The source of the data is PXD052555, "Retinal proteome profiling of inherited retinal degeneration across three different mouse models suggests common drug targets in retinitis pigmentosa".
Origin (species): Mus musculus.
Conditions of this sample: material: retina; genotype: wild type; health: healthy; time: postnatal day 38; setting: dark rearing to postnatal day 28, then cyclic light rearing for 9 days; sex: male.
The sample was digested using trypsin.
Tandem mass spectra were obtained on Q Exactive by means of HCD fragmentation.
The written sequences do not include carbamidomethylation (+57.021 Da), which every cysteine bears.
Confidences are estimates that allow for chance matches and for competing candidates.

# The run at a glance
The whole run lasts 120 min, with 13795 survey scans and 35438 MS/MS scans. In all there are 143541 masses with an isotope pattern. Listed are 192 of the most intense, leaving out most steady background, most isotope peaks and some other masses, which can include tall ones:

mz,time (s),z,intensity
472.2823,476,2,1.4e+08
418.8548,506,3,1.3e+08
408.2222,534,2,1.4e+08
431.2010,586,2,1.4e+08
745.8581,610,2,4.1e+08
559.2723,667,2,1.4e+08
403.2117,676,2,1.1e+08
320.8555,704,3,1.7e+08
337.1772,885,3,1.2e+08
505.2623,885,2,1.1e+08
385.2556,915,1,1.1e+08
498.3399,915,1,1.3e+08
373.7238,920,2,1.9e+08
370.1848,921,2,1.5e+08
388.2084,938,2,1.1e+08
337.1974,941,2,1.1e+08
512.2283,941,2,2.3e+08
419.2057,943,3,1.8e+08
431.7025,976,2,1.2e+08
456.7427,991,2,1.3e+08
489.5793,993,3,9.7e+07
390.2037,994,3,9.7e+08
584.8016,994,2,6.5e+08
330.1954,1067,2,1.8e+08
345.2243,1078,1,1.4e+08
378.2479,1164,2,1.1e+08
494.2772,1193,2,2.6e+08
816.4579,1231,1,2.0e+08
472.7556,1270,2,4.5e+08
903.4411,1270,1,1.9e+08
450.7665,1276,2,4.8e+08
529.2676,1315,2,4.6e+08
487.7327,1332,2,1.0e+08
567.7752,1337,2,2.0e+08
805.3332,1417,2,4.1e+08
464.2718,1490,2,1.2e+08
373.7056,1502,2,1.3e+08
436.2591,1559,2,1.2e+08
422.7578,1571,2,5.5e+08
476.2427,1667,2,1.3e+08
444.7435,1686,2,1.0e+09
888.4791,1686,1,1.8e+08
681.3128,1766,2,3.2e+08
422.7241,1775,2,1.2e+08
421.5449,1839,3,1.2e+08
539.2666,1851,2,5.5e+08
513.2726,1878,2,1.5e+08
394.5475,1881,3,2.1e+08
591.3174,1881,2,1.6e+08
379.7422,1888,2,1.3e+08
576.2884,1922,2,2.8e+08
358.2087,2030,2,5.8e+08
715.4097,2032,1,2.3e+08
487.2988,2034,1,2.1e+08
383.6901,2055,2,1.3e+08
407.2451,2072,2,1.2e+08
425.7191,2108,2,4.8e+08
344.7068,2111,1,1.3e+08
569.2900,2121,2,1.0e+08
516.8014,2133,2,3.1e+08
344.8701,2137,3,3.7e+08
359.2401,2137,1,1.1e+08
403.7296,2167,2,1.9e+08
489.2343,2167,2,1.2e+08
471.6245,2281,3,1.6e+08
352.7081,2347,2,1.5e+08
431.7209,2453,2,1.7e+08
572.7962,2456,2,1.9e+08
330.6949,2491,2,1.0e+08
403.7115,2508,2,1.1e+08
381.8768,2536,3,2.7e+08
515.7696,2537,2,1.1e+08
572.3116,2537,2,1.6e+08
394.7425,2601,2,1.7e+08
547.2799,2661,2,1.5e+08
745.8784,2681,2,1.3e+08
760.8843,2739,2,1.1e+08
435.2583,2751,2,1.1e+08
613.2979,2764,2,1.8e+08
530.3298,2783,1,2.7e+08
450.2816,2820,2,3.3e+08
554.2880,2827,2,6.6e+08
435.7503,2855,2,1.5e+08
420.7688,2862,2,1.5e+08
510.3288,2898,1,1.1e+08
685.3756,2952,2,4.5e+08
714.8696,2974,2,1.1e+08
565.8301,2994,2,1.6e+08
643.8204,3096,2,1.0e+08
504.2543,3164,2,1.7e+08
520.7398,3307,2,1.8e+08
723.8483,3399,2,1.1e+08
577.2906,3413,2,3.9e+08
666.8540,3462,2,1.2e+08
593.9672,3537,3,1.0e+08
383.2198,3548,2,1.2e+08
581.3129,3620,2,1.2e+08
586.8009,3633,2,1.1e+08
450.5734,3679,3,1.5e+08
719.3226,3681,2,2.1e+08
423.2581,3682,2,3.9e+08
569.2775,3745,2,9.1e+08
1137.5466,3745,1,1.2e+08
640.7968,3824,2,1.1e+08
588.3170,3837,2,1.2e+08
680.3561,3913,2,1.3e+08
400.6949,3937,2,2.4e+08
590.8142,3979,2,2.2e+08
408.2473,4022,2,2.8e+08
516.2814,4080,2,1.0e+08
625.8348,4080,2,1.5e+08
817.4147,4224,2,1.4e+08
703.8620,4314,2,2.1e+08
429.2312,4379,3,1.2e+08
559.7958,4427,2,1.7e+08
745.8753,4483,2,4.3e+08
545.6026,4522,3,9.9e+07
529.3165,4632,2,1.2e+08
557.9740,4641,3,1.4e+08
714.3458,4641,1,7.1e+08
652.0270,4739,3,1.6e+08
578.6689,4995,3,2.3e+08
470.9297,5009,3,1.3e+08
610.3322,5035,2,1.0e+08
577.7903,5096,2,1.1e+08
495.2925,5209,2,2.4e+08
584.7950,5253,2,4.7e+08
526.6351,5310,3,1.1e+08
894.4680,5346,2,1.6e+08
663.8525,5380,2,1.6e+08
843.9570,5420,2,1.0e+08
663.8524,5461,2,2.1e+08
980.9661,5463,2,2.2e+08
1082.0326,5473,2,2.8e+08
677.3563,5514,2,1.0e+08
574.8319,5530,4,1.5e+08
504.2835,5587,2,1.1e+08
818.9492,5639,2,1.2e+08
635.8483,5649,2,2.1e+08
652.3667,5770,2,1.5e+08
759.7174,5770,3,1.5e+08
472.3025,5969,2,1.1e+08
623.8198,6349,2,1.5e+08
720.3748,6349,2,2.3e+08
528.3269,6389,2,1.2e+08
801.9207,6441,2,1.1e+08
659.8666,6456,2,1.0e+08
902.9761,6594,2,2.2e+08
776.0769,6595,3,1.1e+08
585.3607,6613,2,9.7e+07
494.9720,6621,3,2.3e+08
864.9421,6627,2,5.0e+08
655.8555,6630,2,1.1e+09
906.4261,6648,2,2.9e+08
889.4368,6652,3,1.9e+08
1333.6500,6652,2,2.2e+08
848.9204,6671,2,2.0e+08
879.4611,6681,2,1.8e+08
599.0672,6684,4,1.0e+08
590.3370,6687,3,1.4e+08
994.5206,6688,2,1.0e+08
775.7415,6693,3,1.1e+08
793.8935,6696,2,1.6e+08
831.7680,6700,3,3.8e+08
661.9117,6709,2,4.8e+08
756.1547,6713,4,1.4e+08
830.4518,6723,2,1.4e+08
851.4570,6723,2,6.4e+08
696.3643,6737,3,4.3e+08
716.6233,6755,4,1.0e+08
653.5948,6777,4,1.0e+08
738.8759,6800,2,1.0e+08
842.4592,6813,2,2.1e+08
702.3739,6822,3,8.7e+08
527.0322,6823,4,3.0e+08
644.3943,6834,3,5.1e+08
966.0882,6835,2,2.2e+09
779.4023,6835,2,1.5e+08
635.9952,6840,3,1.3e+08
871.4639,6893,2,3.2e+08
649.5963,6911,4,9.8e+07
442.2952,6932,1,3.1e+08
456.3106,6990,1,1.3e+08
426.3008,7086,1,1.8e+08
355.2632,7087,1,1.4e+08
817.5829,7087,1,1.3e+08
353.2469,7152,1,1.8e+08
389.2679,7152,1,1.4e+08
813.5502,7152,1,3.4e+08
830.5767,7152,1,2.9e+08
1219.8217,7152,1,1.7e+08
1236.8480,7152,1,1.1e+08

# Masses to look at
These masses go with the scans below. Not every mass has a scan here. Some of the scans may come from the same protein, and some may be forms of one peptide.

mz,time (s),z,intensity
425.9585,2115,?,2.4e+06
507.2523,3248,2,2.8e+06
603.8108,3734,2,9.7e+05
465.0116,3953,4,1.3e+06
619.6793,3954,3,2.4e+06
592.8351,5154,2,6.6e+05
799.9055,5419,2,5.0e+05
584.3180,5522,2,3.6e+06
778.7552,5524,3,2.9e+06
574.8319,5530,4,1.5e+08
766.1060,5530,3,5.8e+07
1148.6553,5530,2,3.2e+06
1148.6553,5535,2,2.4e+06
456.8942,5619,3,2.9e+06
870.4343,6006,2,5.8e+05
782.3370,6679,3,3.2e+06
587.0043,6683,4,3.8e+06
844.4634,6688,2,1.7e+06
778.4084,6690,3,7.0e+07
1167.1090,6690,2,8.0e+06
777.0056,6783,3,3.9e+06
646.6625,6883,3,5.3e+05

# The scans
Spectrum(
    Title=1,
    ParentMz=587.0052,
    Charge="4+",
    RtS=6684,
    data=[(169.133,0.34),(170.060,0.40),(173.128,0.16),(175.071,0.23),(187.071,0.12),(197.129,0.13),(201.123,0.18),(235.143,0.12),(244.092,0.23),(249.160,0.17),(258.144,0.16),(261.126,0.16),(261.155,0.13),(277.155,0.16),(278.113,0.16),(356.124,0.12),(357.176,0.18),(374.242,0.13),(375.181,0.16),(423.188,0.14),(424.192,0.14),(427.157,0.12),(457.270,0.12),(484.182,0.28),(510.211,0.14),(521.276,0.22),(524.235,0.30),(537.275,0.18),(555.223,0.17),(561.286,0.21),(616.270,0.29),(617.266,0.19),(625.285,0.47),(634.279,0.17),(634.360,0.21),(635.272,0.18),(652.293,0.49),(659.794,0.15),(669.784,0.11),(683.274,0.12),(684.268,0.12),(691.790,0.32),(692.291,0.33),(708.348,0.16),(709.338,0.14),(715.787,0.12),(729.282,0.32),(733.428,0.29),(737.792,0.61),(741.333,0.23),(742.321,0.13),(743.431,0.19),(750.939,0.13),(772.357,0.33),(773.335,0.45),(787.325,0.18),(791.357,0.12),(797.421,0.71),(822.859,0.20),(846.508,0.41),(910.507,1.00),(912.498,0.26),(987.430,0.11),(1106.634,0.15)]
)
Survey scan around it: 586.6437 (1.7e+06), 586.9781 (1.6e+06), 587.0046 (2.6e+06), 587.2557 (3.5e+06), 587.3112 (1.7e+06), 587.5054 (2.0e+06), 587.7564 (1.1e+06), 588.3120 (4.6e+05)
Annotated peaks: 258.14 (y(2)-H2O) | 423.19 (y(3)) | 524.24 (y(4)) | 561.29 (y(5)-CH4SO) | 625.29 (y(5)) | 659.79 (y(12)-CH4SO++) | 683.27 (b(7)-H2O) | 691.79 (y(12)++) | 692.29 (y(12)++ 13C) | 741.33 (y(13)++) | 772.36 (y(6)) | 822.86 (y(14)++)
Potential peptides: {"WGEAGAEYVVESTGVFTTM(ox)EK + a calcium ion in place of two protons (+37.947 Da) (site open)": 0.40}

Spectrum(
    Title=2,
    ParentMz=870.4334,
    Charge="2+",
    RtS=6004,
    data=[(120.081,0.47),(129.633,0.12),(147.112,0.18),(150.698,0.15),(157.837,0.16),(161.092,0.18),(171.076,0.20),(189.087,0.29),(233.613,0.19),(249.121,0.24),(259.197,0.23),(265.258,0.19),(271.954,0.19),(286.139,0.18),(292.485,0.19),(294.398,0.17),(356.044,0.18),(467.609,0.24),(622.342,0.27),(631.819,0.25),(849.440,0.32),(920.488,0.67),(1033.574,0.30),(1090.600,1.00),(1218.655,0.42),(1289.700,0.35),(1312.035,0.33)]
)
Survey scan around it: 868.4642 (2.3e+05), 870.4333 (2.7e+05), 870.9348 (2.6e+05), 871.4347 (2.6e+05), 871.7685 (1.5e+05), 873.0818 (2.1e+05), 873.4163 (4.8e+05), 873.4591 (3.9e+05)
Annotated peaks: 120.08 (imm F) | 147.11 (y(1)) | 161.09 (a(2)) | 171.08 (b(2)-H2O) | 189.09 (b(2)) | 849.44 (y(7)) | 920.49 (y(8)) | 1033.57 (y(9)) | 1090.60 (y(10)) | 1218.66 (y(12)) | 1289.70 (y(13))
Potential peptides: {"STFDAGAGIALNDNFVK": 0.99}

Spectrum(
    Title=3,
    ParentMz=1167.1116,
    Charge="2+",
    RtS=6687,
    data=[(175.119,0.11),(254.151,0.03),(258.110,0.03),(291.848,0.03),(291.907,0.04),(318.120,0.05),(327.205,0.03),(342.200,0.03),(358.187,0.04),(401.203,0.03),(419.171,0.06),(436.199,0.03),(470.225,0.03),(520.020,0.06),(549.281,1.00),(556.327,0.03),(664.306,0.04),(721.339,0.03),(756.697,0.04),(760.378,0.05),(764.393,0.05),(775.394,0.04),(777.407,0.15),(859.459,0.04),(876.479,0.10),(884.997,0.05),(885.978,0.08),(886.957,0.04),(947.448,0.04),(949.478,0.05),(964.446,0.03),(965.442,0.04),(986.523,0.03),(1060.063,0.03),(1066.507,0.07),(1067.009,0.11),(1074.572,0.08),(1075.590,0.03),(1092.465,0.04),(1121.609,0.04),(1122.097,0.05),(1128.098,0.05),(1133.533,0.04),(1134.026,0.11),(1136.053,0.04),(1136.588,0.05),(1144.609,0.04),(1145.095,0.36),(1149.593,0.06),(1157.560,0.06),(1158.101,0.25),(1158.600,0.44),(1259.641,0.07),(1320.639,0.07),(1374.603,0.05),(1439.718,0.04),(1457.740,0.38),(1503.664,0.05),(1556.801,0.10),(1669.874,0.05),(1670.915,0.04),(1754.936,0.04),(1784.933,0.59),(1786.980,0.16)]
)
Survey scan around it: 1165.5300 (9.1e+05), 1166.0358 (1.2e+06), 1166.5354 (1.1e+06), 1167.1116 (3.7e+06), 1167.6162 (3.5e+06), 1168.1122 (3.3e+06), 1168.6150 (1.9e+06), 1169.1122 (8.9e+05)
Annotated peaks: 175.12 (y(1)) | 254.15 (b(3)-H2O) | 318.12 (y(2)-NH3) | 401.20 (SVVD internal) | 419.17 (y(3)-NH3) | 436.20 (y(3)) | 549.28 (y(4)) | 664.31 (y(5)) | 760.38 (b(7)-NH3) | 777.41 (b(7)) | 876.48 (b(8)) | 949.48 (y(8)) | 1074.57 (b(10)) | 1158.10 (precursor-H2O++) | 1158.60 (precursor-NH3++) | 1259.64 (y(11)) | 1439.72 (y(13)-H2O) | 1457.74 (y(13)) | 1556.80 (y(14)) | 1784.93 (b(17))
Potential peptides: {"LTGMAFRVPTPNVSVVDLTCR": 0.90}

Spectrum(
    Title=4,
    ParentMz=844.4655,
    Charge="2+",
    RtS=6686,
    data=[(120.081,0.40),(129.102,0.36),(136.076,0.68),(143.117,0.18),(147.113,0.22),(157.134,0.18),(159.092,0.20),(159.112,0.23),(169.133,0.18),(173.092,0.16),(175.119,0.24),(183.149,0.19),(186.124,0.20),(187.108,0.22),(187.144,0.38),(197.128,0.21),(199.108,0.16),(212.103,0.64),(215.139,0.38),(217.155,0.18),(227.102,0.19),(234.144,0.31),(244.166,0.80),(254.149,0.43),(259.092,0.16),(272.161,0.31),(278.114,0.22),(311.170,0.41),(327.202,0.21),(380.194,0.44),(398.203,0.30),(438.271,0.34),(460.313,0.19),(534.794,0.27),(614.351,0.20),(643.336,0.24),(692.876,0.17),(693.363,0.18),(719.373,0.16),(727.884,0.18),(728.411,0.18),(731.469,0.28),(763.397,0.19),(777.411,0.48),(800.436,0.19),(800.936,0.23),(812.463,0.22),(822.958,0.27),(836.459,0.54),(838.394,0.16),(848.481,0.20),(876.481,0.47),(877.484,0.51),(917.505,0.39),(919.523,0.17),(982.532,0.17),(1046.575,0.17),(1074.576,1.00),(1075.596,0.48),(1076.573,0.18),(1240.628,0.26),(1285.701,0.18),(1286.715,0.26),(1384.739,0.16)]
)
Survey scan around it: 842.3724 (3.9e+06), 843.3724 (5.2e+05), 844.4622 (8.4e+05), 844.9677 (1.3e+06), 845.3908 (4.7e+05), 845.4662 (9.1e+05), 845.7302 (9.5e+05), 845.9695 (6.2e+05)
Against scan 3, this peptide measures about 645.29 Da lighter. The two peak together, so the shorter may have broken off the longer in the ion source. Recurring here: scan 3's b(7), b(8) and b(10). Shifted by that mass: scan 3's y(11) to 614.35 (y(6) here), y(13) to 812.46 (y(8) here).
Annotated peaks: 120.08 (imm F) | 187.14 (a(2)) | 197.13 (b(2)-H2O) | 215.14 (b(2)) | 217.16 (y(2)) | 244.17 (a(3)) | 254.15 (b(3)-H2O) | 272.16 (b(3)) | 311.17 (PNV internal) | 398.20 (PNVS internal) | 614.35 (y(6)) | 643.34 (b(12)++) | 692.88 (b(13)++) | 727.88 (b(14)-NH3++) | 777.41 (b(7)) | 812.46 (y(8)) | 848.48 (a(8)) | 876.48 (b(8)) | 877.48 (b(8) 13C) | 1046.58 (a(10)) | 1074.58 (b(10)) | 1384.74 (b(13))
Potential peptides: {"LTGMAFRVPTPNVSVV": 0.99}

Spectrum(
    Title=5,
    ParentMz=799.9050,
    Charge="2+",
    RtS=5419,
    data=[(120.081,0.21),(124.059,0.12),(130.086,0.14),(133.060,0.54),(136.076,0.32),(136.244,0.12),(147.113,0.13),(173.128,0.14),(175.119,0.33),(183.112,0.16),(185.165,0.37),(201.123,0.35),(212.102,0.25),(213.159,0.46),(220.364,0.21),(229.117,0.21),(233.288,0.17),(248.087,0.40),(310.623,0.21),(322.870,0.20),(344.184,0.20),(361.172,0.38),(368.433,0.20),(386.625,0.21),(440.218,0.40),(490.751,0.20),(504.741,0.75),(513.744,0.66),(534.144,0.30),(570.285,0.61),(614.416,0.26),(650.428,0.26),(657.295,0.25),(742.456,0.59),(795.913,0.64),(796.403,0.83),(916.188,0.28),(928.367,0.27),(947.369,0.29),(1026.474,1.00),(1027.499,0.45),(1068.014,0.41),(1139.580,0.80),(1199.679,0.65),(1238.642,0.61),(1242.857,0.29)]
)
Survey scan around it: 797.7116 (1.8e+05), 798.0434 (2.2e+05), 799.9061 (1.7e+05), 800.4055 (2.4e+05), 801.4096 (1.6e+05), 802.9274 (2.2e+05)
Annotated peaks: 133.06 (y(1)) | 173.13 (VT-CO internal) | 183.11 (VT-H2O internal) | 185.17 (LV-CO internal) | 201.12 (VT internal) | 213.16 (LV internal) | 229.12 (EV internal) | 248.09 (y(2)) | 361.17 (y(3)) | 440.22 (b(8)-H2O++) | 504.74 (b(9)-H2O++) | 513.74 (b(9)++) | 570.29 (b(10)++) | 796.40 (b(7)) | 1026.47 (b(9)) | 1139.58 (b(10)) | 1238.64 (b(11))
Potential peptides: {"NRAPEEVTELVLDN": 0.90}

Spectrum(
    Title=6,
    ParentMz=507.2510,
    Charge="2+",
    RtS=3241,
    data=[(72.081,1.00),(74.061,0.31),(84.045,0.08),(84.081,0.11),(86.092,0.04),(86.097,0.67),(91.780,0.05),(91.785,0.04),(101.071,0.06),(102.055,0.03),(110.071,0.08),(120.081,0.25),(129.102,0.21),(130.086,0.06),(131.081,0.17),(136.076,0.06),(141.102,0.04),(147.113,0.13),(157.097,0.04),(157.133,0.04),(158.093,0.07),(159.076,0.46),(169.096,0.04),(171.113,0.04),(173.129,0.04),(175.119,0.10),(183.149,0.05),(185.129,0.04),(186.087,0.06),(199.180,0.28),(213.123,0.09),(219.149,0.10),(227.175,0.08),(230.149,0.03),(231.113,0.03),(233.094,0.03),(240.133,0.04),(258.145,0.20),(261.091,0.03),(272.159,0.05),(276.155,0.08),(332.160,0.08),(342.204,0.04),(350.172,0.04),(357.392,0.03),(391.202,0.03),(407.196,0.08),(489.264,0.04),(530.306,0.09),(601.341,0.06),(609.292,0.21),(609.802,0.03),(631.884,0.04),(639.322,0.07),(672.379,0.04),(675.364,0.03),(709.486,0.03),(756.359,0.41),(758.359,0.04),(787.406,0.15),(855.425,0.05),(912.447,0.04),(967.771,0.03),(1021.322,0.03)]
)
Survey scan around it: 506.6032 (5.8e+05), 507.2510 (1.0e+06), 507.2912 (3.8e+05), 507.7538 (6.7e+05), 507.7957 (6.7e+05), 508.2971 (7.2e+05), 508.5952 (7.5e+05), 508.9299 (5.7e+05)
Annotated peaks: 72.08 (imm V) | 74.06 (a(1)) | 84.05 (imm E-H2O) | 84.08 (imm K-NH3) | 102.06 (imm E) | 120.08 (imm F) | 129.10 (y(1)-H2O) | 130.09 (y(1)-NH3) | 131.08 (a(2)) | 147.11 (y(1)) | 157.10 (GV internal) | 159.08 (b(2)) | 230.15 (a(3)) | 233.09 (TM internal) | 240.13 (b(3)-H2O) | 258.15 (b(3)) | 261.09 (ME internal) | 276.16 (y(2)) | 332.16 (FTT-H2O internal) | 350.17 (FTT internal) | 407.20 (y(3)) | 609.29 (y(5)) | 756.36 (y(6)) | 855.43 (y(7)) | 912.45 (y(8))
Potential peptides: {"TGVFTTMEK": 0.99}

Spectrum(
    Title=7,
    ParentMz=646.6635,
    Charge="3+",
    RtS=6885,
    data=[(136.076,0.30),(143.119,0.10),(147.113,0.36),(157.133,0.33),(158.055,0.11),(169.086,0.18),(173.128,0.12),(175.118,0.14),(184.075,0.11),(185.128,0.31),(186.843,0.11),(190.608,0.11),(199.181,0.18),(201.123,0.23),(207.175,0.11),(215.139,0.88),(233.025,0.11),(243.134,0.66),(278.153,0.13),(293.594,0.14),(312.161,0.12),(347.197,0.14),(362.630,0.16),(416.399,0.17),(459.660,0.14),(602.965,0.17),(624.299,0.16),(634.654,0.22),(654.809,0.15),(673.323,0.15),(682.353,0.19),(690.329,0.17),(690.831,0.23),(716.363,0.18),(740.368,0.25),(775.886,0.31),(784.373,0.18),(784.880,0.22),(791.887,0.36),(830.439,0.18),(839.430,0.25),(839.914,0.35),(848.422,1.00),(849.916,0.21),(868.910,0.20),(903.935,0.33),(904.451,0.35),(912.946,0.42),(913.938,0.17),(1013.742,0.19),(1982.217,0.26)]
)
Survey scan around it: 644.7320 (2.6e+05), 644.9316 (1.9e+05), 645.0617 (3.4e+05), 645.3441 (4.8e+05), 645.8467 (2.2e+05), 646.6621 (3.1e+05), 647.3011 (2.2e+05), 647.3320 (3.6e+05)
Annotated peaks: nothing assigned
Potential peptides: no reliable match

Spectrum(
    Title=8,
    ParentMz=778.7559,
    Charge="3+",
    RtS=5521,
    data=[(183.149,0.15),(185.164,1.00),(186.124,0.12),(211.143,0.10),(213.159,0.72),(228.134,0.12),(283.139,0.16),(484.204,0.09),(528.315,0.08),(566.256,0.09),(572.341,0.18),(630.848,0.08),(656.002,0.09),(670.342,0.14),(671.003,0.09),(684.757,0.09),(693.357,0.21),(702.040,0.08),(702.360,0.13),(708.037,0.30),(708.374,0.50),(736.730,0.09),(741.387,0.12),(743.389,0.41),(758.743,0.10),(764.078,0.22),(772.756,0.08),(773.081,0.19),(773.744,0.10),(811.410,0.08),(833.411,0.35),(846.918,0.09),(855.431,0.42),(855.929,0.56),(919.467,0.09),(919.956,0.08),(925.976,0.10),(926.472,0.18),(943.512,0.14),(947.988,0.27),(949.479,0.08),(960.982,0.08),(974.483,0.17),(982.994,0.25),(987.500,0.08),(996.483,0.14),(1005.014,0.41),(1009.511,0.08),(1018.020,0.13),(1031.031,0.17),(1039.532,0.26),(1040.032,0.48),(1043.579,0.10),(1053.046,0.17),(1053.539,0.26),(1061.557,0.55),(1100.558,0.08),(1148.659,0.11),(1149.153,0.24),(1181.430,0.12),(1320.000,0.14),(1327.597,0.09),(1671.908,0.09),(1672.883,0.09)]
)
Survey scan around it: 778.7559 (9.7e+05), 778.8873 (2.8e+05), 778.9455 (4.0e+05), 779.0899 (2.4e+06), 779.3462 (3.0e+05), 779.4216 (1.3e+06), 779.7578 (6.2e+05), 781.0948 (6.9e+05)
Annotated peaks: 185.16 (a(2)) | 213.16 (b(2)) | 572.34 (y(5)) | 670.34 (y(17)+++) | 708.04 (y(18)+++) | 708.37 (y(18)+++ 13C) | 772.76 (precursor-H2O+++) | 773.08 (precursor-NH3+++) | 846.92 (y(14)-NH3++) | 855.43 (y(14)++) | 855.93 (y(14)++ 13C) | 919.47 (y(15)++) | 947.99 (y(16)++) | 996.48 (y(17)-NH3++) | 1005.01 (y(17)++) | 1053.05 (y(18)-NH3++) | 1053.54 (y(18)-NH3++ 13C) | 1061.56 (y(18)++)
Potential peptides: {"LVINGKPITIFQERDPTNIK + a calcium ion in place of two protons (+37.947 Da) (site open)": 0.40}

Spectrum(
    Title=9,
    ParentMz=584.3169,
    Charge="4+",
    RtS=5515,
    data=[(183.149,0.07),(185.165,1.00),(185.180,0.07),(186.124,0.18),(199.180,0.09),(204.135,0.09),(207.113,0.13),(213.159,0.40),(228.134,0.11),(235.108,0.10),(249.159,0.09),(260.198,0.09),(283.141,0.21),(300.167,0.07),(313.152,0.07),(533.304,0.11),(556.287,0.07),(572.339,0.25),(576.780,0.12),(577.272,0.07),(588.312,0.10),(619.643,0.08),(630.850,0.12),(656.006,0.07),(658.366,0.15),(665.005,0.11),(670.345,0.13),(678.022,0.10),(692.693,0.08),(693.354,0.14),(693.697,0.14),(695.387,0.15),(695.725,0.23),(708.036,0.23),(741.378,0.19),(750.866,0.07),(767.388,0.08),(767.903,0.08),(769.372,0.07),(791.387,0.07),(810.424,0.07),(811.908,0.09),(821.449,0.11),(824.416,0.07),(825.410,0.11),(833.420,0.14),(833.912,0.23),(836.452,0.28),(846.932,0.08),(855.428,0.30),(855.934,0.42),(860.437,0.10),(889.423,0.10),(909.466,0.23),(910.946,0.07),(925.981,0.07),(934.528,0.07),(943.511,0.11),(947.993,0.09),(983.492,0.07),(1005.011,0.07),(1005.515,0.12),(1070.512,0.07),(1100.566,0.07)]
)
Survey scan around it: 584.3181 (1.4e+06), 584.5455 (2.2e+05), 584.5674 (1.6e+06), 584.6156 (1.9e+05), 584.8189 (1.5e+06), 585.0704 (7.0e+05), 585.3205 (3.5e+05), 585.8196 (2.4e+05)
Annotated peaks: 185.17 (a(2)) | 213.16 (b(2)) | 260.20 (y(2)) | 300.17 (NGK internal) | 313.15 (PTN internal) | 572.34 (y(5)) | 588.31 (b(15)+++) | 670.35 (y(17)+++) | 708.04 (y(18)+++) | 855.43 (y(14)++) | 855.93 (y(14)++ 13C) | 947.99 (y(16)++) | 1005.01 (y(17)++) | 1005.52 (y(17)++ 13C)
Potential peptides: {"LVINGKPITIFQERDPTNIK + a calcium ion in place of two protons (+37.947 Da) (site open)": 0.40}

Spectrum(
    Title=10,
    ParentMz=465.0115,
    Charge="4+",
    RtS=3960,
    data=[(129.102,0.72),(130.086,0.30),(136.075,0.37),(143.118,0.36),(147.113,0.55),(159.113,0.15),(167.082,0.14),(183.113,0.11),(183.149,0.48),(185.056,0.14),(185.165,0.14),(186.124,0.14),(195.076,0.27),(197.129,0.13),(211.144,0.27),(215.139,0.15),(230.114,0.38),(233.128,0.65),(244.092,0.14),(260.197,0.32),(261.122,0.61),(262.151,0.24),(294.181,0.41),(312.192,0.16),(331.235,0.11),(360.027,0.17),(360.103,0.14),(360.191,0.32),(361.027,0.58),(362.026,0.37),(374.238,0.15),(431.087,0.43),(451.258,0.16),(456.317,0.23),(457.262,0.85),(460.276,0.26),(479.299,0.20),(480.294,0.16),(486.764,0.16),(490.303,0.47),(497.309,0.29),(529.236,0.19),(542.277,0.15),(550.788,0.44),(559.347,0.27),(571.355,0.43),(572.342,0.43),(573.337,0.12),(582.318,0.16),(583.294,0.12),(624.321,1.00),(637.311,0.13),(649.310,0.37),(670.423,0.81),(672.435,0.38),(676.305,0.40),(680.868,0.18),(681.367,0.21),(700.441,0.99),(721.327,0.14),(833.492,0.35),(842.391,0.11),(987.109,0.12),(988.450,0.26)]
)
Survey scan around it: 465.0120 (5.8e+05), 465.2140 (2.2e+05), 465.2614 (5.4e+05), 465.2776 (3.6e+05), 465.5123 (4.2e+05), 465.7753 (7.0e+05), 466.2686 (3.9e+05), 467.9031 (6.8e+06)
Annotated peaks: 129.10 (y(1)-H2O) | 130.09 (y(1)-NH3) | 147.11 (y(1)) | 186.12 (b(2)) | 260.20 (y(2)) | 294.18 (PIT-H2O internal) | 312.19 (PIT internal) | 374.24 (y(3)) | 479.30 (b(5)-H2O) | 486.76 (y(8)++) | 497.31 (b(5)) | 529.24 (QERD internal) | 542.28 (y(9)-NH3++) | 550.79 (y(9)++) | 572.34 (y(5)) | 624.32 (y(10)++) | 680.87 (y(11)++) | 681.37 (y(11)++ 13C)
Potential peptides: {"GKPITIFQERDPTNIK": 0.99}

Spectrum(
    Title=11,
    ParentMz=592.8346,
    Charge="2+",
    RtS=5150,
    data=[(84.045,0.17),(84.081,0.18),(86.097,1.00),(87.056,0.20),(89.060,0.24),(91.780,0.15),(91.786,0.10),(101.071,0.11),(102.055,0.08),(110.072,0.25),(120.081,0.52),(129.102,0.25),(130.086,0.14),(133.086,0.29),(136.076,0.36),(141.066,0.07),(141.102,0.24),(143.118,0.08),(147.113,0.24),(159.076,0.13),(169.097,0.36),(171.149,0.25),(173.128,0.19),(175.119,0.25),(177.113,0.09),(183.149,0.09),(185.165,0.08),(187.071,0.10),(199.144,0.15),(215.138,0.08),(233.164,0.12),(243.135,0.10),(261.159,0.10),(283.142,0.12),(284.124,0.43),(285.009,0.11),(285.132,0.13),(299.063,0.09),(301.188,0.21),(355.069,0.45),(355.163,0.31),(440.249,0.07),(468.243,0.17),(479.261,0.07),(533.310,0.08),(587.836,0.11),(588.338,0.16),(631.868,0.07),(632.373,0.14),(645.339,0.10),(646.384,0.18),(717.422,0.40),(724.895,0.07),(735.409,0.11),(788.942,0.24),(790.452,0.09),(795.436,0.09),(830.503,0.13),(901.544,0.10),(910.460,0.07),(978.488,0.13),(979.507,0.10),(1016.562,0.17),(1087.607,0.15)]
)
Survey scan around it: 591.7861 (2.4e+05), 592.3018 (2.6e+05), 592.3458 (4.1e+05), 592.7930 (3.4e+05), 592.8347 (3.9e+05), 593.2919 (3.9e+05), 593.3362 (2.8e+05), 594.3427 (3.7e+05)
Annotated peaks: 86.10 (imm L/I) | 141.10 (a(2)) | 169.10 (b(2)) | 175.12 (y(1)) | 284.12 (b(3)) | 355.16 (b(4)) | 440.25 (a(5)) | 468.24 (b(5)) | 646.38 (y(6)) | 717.42 (y(7)) | 830.50 (y(8)) | 901.54 (y(9)) | 1016.56 (y(10)) | 1087.61 (y(11))
Potential peptides: {"PADALATSLGLR": 0.99}

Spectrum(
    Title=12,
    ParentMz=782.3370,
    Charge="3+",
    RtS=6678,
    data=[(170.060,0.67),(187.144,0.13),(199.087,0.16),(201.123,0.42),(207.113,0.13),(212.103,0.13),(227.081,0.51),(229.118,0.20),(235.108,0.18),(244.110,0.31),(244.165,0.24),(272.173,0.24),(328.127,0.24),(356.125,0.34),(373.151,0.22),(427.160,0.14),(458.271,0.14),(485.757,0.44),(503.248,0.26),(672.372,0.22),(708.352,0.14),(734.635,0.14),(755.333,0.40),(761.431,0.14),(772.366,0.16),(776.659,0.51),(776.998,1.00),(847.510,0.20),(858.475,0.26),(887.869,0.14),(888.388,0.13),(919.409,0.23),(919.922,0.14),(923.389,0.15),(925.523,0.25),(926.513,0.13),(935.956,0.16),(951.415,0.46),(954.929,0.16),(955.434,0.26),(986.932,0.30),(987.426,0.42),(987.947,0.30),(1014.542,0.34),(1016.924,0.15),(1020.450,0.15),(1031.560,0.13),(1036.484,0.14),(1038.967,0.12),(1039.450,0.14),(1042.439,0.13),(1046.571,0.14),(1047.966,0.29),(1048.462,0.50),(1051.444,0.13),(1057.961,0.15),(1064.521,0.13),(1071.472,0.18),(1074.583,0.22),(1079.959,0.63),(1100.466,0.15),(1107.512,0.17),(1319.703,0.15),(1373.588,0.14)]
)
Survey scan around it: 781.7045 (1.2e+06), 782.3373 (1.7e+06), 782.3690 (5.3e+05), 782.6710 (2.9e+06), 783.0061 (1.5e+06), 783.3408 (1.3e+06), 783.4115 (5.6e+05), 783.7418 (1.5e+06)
Annotated peaks: nothing assigned
Potential peptides: unidentified

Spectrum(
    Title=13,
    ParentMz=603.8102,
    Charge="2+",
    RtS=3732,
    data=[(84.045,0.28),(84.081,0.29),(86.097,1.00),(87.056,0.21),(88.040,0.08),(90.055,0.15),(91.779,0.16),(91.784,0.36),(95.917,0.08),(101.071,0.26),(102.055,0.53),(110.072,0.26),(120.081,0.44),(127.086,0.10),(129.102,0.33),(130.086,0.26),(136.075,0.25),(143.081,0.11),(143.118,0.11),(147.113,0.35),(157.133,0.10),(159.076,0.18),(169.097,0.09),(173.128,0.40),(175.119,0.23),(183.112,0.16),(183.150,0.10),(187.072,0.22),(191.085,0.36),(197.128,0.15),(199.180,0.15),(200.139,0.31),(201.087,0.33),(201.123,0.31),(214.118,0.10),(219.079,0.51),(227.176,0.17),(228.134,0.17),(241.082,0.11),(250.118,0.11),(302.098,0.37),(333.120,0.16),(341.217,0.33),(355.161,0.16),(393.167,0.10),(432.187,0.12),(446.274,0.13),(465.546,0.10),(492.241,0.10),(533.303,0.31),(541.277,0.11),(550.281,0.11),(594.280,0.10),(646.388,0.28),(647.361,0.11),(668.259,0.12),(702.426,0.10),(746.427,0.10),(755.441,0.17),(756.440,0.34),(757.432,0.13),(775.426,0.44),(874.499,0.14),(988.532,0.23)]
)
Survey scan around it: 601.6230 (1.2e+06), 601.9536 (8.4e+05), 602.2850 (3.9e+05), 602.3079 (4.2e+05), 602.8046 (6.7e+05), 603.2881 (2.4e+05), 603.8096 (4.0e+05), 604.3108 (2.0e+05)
Annotated peaks: 84.05 (imm E-H2O) | 86.10 (imm L/I) | 87.06 (imm N) | 102.06 (imm E) | 175.12 (y(1)) | 191.09 (a(2)) | 219.08 (b(2)) | 333.12 (b(3)) | 432.19 (b(4)) | 446.27 (y(4)) | 533.30 (y(5)) | 646.39 (y(6)) | 775.43 (y(7)) | 874.50 (y(8)) | 988.53 (y(9))
Potential peptides: {"M(ox)ANVELSSLAR": 0.99}

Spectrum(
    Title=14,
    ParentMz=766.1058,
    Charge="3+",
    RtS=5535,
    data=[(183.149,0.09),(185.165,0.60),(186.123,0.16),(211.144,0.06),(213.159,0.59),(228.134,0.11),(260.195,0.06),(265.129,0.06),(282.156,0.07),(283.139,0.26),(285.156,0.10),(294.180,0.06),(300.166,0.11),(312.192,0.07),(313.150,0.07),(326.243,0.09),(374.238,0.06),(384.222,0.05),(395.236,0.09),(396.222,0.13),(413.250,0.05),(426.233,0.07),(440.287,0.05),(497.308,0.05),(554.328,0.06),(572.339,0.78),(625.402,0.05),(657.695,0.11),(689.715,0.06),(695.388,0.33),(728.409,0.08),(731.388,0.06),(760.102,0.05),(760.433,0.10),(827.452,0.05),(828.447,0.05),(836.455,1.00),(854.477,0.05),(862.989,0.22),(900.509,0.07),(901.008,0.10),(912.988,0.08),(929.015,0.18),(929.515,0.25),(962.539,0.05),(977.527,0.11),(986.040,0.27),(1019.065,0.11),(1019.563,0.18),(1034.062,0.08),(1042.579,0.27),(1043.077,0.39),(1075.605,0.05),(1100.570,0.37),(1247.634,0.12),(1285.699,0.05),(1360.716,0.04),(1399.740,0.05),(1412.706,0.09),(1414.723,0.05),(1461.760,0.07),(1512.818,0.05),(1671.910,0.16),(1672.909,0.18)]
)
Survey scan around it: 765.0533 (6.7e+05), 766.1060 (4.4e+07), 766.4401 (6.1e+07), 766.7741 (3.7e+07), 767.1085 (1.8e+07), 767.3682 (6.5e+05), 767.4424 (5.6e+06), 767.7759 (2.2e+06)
Compared with scan 10, the neutral mass is about 439.28 Da heavier. Recurring here: scan 10's y(2), y(3) and y(5). Shifted by that mass, divided by the ion's charge: that scan's b(2) to 625.40 (b(6) here), y(11)++ to 900.51 (y(15)++ here).
Annotated peaks: 183.15 (PI-CO internal) | 185.17 (a(2)) | 186.12 (GK internal) | 211.14 (PI internal) | 213.16 (b(2)) | 228.13 (IN internal) | 260.20 (y(2)) | 285.16 (ING internal) | 294.18 (PIT-H2O internal) | 300.17 (NGK internal) | 312.19 (PIT internal) | 313.15 (PTN internal) | 326.24 (b(3)) | 374.24 (y(3)) | 384.22 (VING internal) | 413.25 (INGK internal) | 426.23 (PTNI internal) | 440.29 (b(4)) | 497.31 (b(5)) | 554.33 (y(5)-H2O) | 572.34 (y(5)) | 625.40 (b(6)) | 657.70 (y(17)+++) | 695.39 (y(18)+++) | 728.41 (y(19)+++) | 731.39 (y(12)++) | 760.10 (precursor-H2O+++) | 760.43 (precursor-NH3+++) | 827.45 (y(14)-H2O++) | 836.46 (y(14)++) | 854.48 (b(15)-NH3++) | 862.99 (b(15)++) | 900.51 (y(15)++) | 901.01 (y(15)++ 13C) | 929.02 (y(16)++) | 929.52 (y(16)++ 13C) | 977.53 (y(17)-NH3++) | 986.04 (y(17)++) | 1019.07 (b(18)++) | 1019.56 (b(18)++ 13C) | 1034.06 (y(18)-NH3++) | 1042.58 (y(18)++) | 1043.08 (y(18)++ 13C) | 1075.61 (b(19)++) | 1100.57 (y(9)) | 1247.63 (y(10)) | 1360.72 (y(11)) | 1461.76 (y(12)) | 1671.91 (y(14)) | 1672.91 (y(14) 13C)
Potential peptides: {"LVINGKPITIFQERDPTNIK": 0.99}

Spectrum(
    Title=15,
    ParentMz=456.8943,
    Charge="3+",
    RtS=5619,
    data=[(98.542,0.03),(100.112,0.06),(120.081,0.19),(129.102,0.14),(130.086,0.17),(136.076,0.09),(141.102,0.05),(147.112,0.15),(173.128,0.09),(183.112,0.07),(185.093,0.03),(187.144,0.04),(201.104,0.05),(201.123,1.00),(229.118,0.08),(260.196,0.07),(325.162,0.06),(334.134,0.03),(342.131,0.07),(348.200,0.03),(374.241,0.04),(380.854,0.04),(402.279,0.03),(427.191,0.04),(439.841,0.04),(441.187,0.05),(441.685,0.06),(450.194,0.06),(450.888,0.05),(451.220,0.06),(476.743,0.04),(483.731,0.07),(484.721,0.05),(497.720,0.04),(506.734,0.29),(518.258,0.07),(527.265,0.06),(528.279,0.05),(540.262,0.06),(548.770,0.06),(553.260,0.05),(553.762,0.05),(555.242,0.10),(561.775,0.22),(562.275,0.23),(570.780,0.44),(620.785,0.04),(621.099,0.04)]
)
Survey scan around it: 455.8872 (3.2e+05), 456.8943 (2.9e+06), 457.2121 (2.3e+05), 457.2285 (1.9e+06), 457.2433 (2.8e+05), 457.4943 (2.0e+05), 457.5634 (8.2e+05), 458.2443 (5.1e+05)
Annotated peaks: 129.10 (y(1)-H2O) | 130.09 (y(1)-NH3) | 147.11 (y(1)) | 201.12 (a(2)) | 229.12 (b(2)) | 260.20 (y(2)) | 374.24 (y(3)) | 380.85 (y(10)+++) | 450.89 (precursor-H2O+++) | 451.22 (precursor-NH3+++) | 476.74 (y(8)++) | 518.26 (y(9)-H2O++) | 527.27 (y(9)++) | 561.78 (y(10)-H2O++) | 562.28 (y(10)-H2O++ 13C) | 570.78 (y(10)++)
Potential peptides: {"DLSTVEALQNLK + a calcium ion in place of two protons (+37.947 Da) (site open)": 0.90}

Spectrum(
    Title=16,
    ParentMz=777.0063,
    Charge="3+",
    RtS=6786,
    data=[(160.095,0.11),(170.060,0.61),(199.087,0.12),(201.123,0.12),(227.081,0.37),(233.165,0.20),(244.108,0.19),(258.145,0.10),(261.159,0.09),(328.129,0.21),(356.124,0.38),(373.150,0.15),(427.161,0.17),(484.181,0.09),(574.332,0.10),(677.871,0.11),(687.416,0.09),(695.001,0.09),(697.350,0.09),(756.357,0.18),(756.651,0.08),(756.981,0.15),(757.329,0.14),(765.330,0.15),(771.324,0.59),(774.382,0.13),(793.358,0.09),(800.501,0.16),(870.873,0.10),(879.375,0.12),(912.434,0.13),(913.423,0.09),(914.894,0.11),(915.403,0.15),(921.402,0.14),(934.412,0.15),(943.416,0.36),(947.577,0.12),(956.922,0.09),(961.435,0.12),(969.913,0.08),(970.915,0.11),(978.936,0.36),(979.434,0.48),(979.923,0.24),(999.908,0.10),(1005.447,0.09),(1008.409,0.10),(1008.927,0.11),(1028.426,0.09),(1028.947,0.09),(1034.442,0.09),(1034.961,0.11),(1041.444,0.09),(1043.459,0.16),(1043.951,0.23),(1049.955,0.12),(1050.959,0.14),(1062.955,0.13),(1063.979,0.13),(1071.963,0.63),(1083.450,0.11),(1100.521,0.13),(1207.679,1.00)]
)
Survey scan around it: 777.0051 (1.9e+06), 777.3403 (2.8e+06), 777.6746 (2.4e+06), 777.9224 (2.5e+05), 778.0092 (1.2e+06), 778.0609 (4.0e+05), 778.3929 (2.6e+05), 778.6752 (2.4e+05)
Annotated peaks: 244.11 (b(2)) | 258.15 (y(2)-H2O) | 373.15 (b(3)) | 756.36 (y(6)) | 771.32 (precursor-NH3+++) | 870.87 (y(15)-NH3++) | 879.38 (y(15)++) | 912.43 (y(8)) | 914.89 (y(16)++) | 915.40 (y(16)++ 13C) | 934.41 (y(17)-H2O++) | 943.42 (y(17)++) | 969.91 (y(18)-H2O++) | 978.94 (y(18)++) | 979.43 (y(18)++ 13C) | 1034.44 (y(19)-H2O++) | 1043.46 (y(19)++) | 1043.95 (y(19)++ 13C) | 1062.96 (y(20)-H2O++) | 1071.96 (y(20)++) | 1100.52 (y(10))
Potential peptides: {"WGEAGAEYVVESTGVFTTMEK + a calcium ion in place of two protons (+37.947 Da) (site open)": 0.40}

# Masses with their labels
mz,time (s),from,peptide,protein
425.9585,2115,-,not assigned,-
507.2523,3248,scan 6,TGVFTTMEK,Gapdh
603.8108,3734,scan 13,M(ox)ANVELSSLAR,Anp32e
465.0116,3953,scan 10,GKPITIFQERDPTNIK,Gapdh
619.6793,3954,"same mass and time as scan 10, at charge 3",GKPITIFQERDPTNIK,Gapdh
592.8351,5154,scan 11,PADALATSLGLR,Hpf1
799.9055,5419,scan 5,NRAPEEVTELVLDN,Anp32e
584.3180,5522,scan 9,LVINGKPITIFQERDPTNIK + a calcium ion in place of two protons (+37.947 Da) (site open) (only a guess),"Gapdh, if the peptide is right"
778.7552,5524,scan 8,"LVINGKPITIFQERDPTNIK and a calcium ion in place of two protons (+37.947 Da), position not fixed by the fragments (only a guess)","Gapdh, if the peptide is right"
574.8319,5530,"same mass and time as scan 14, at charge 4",LVINGKPITIFQERDPTNIK,Gapdh
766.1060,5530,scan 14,LVINGKPITIFQERDPTNIK,Gapdh
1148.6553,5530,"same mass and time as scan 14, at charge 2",LVINGKPITIFQERDPTNIK,Gapdh
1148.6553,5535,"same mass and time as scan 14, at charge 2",LVINGKPITIFQERDPTNIK,Gapdh
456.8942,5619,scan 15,DLSTVEALQNLK with a calcium ion in place of two protons (+37.947 Da); the site is not settled,Anp32e
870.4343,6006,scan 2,STFDAGAGIALNDNFVK,Gapdh
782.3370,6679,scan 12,not assigned,-
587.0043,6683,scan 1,"WGEAGAEYVVESTGVFTTM(ox)EK plus a calcium ion in place of two protons (+37.947 Da), site not determined (only a guess)","Gapdh, if the peptide is right"
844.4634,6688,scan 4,LTGMAFRVPTPNVSVV,Gapdh (or a close relative)
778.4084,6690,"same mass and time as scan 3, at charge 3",LTGMAFRVPTPNVSVVDLTCR,Gapdh (or a close relative)
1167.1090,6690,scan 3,LTGMAFRVPTPNVSVVDLTCR,Gapdh (or a close relative)
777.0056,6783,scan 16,WGEAGAEYVVESTGVFTTMEK with a calcium ion in place of two protons (+37.947 Da) (unlocalised) (only a guess),"Gapdh, if the peptide is right"
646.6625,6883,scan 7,not assigned,-

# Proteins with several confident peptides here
- Scans 2, 3, 4, 6, 10 and 14: 6 peptides of Glyceraldehyde-3-phosphate dehydrogenase (Gapdh, P16858). These scans cover residues 65-84, 97-105, 226-246 and 291-307 of its 333 residues. 2 of the peptides could also come from a close relative. Scans 1, 8, 9 and 16 may belong here too.
- Scans 5, 13 and 15: 3 peptides of Acidic leucine-rich nuclear phosphoprotein 32 family member E (Anp32e, P97822). These scans cover residues 13-26, 49-59 and 102-113 of its 260 residues.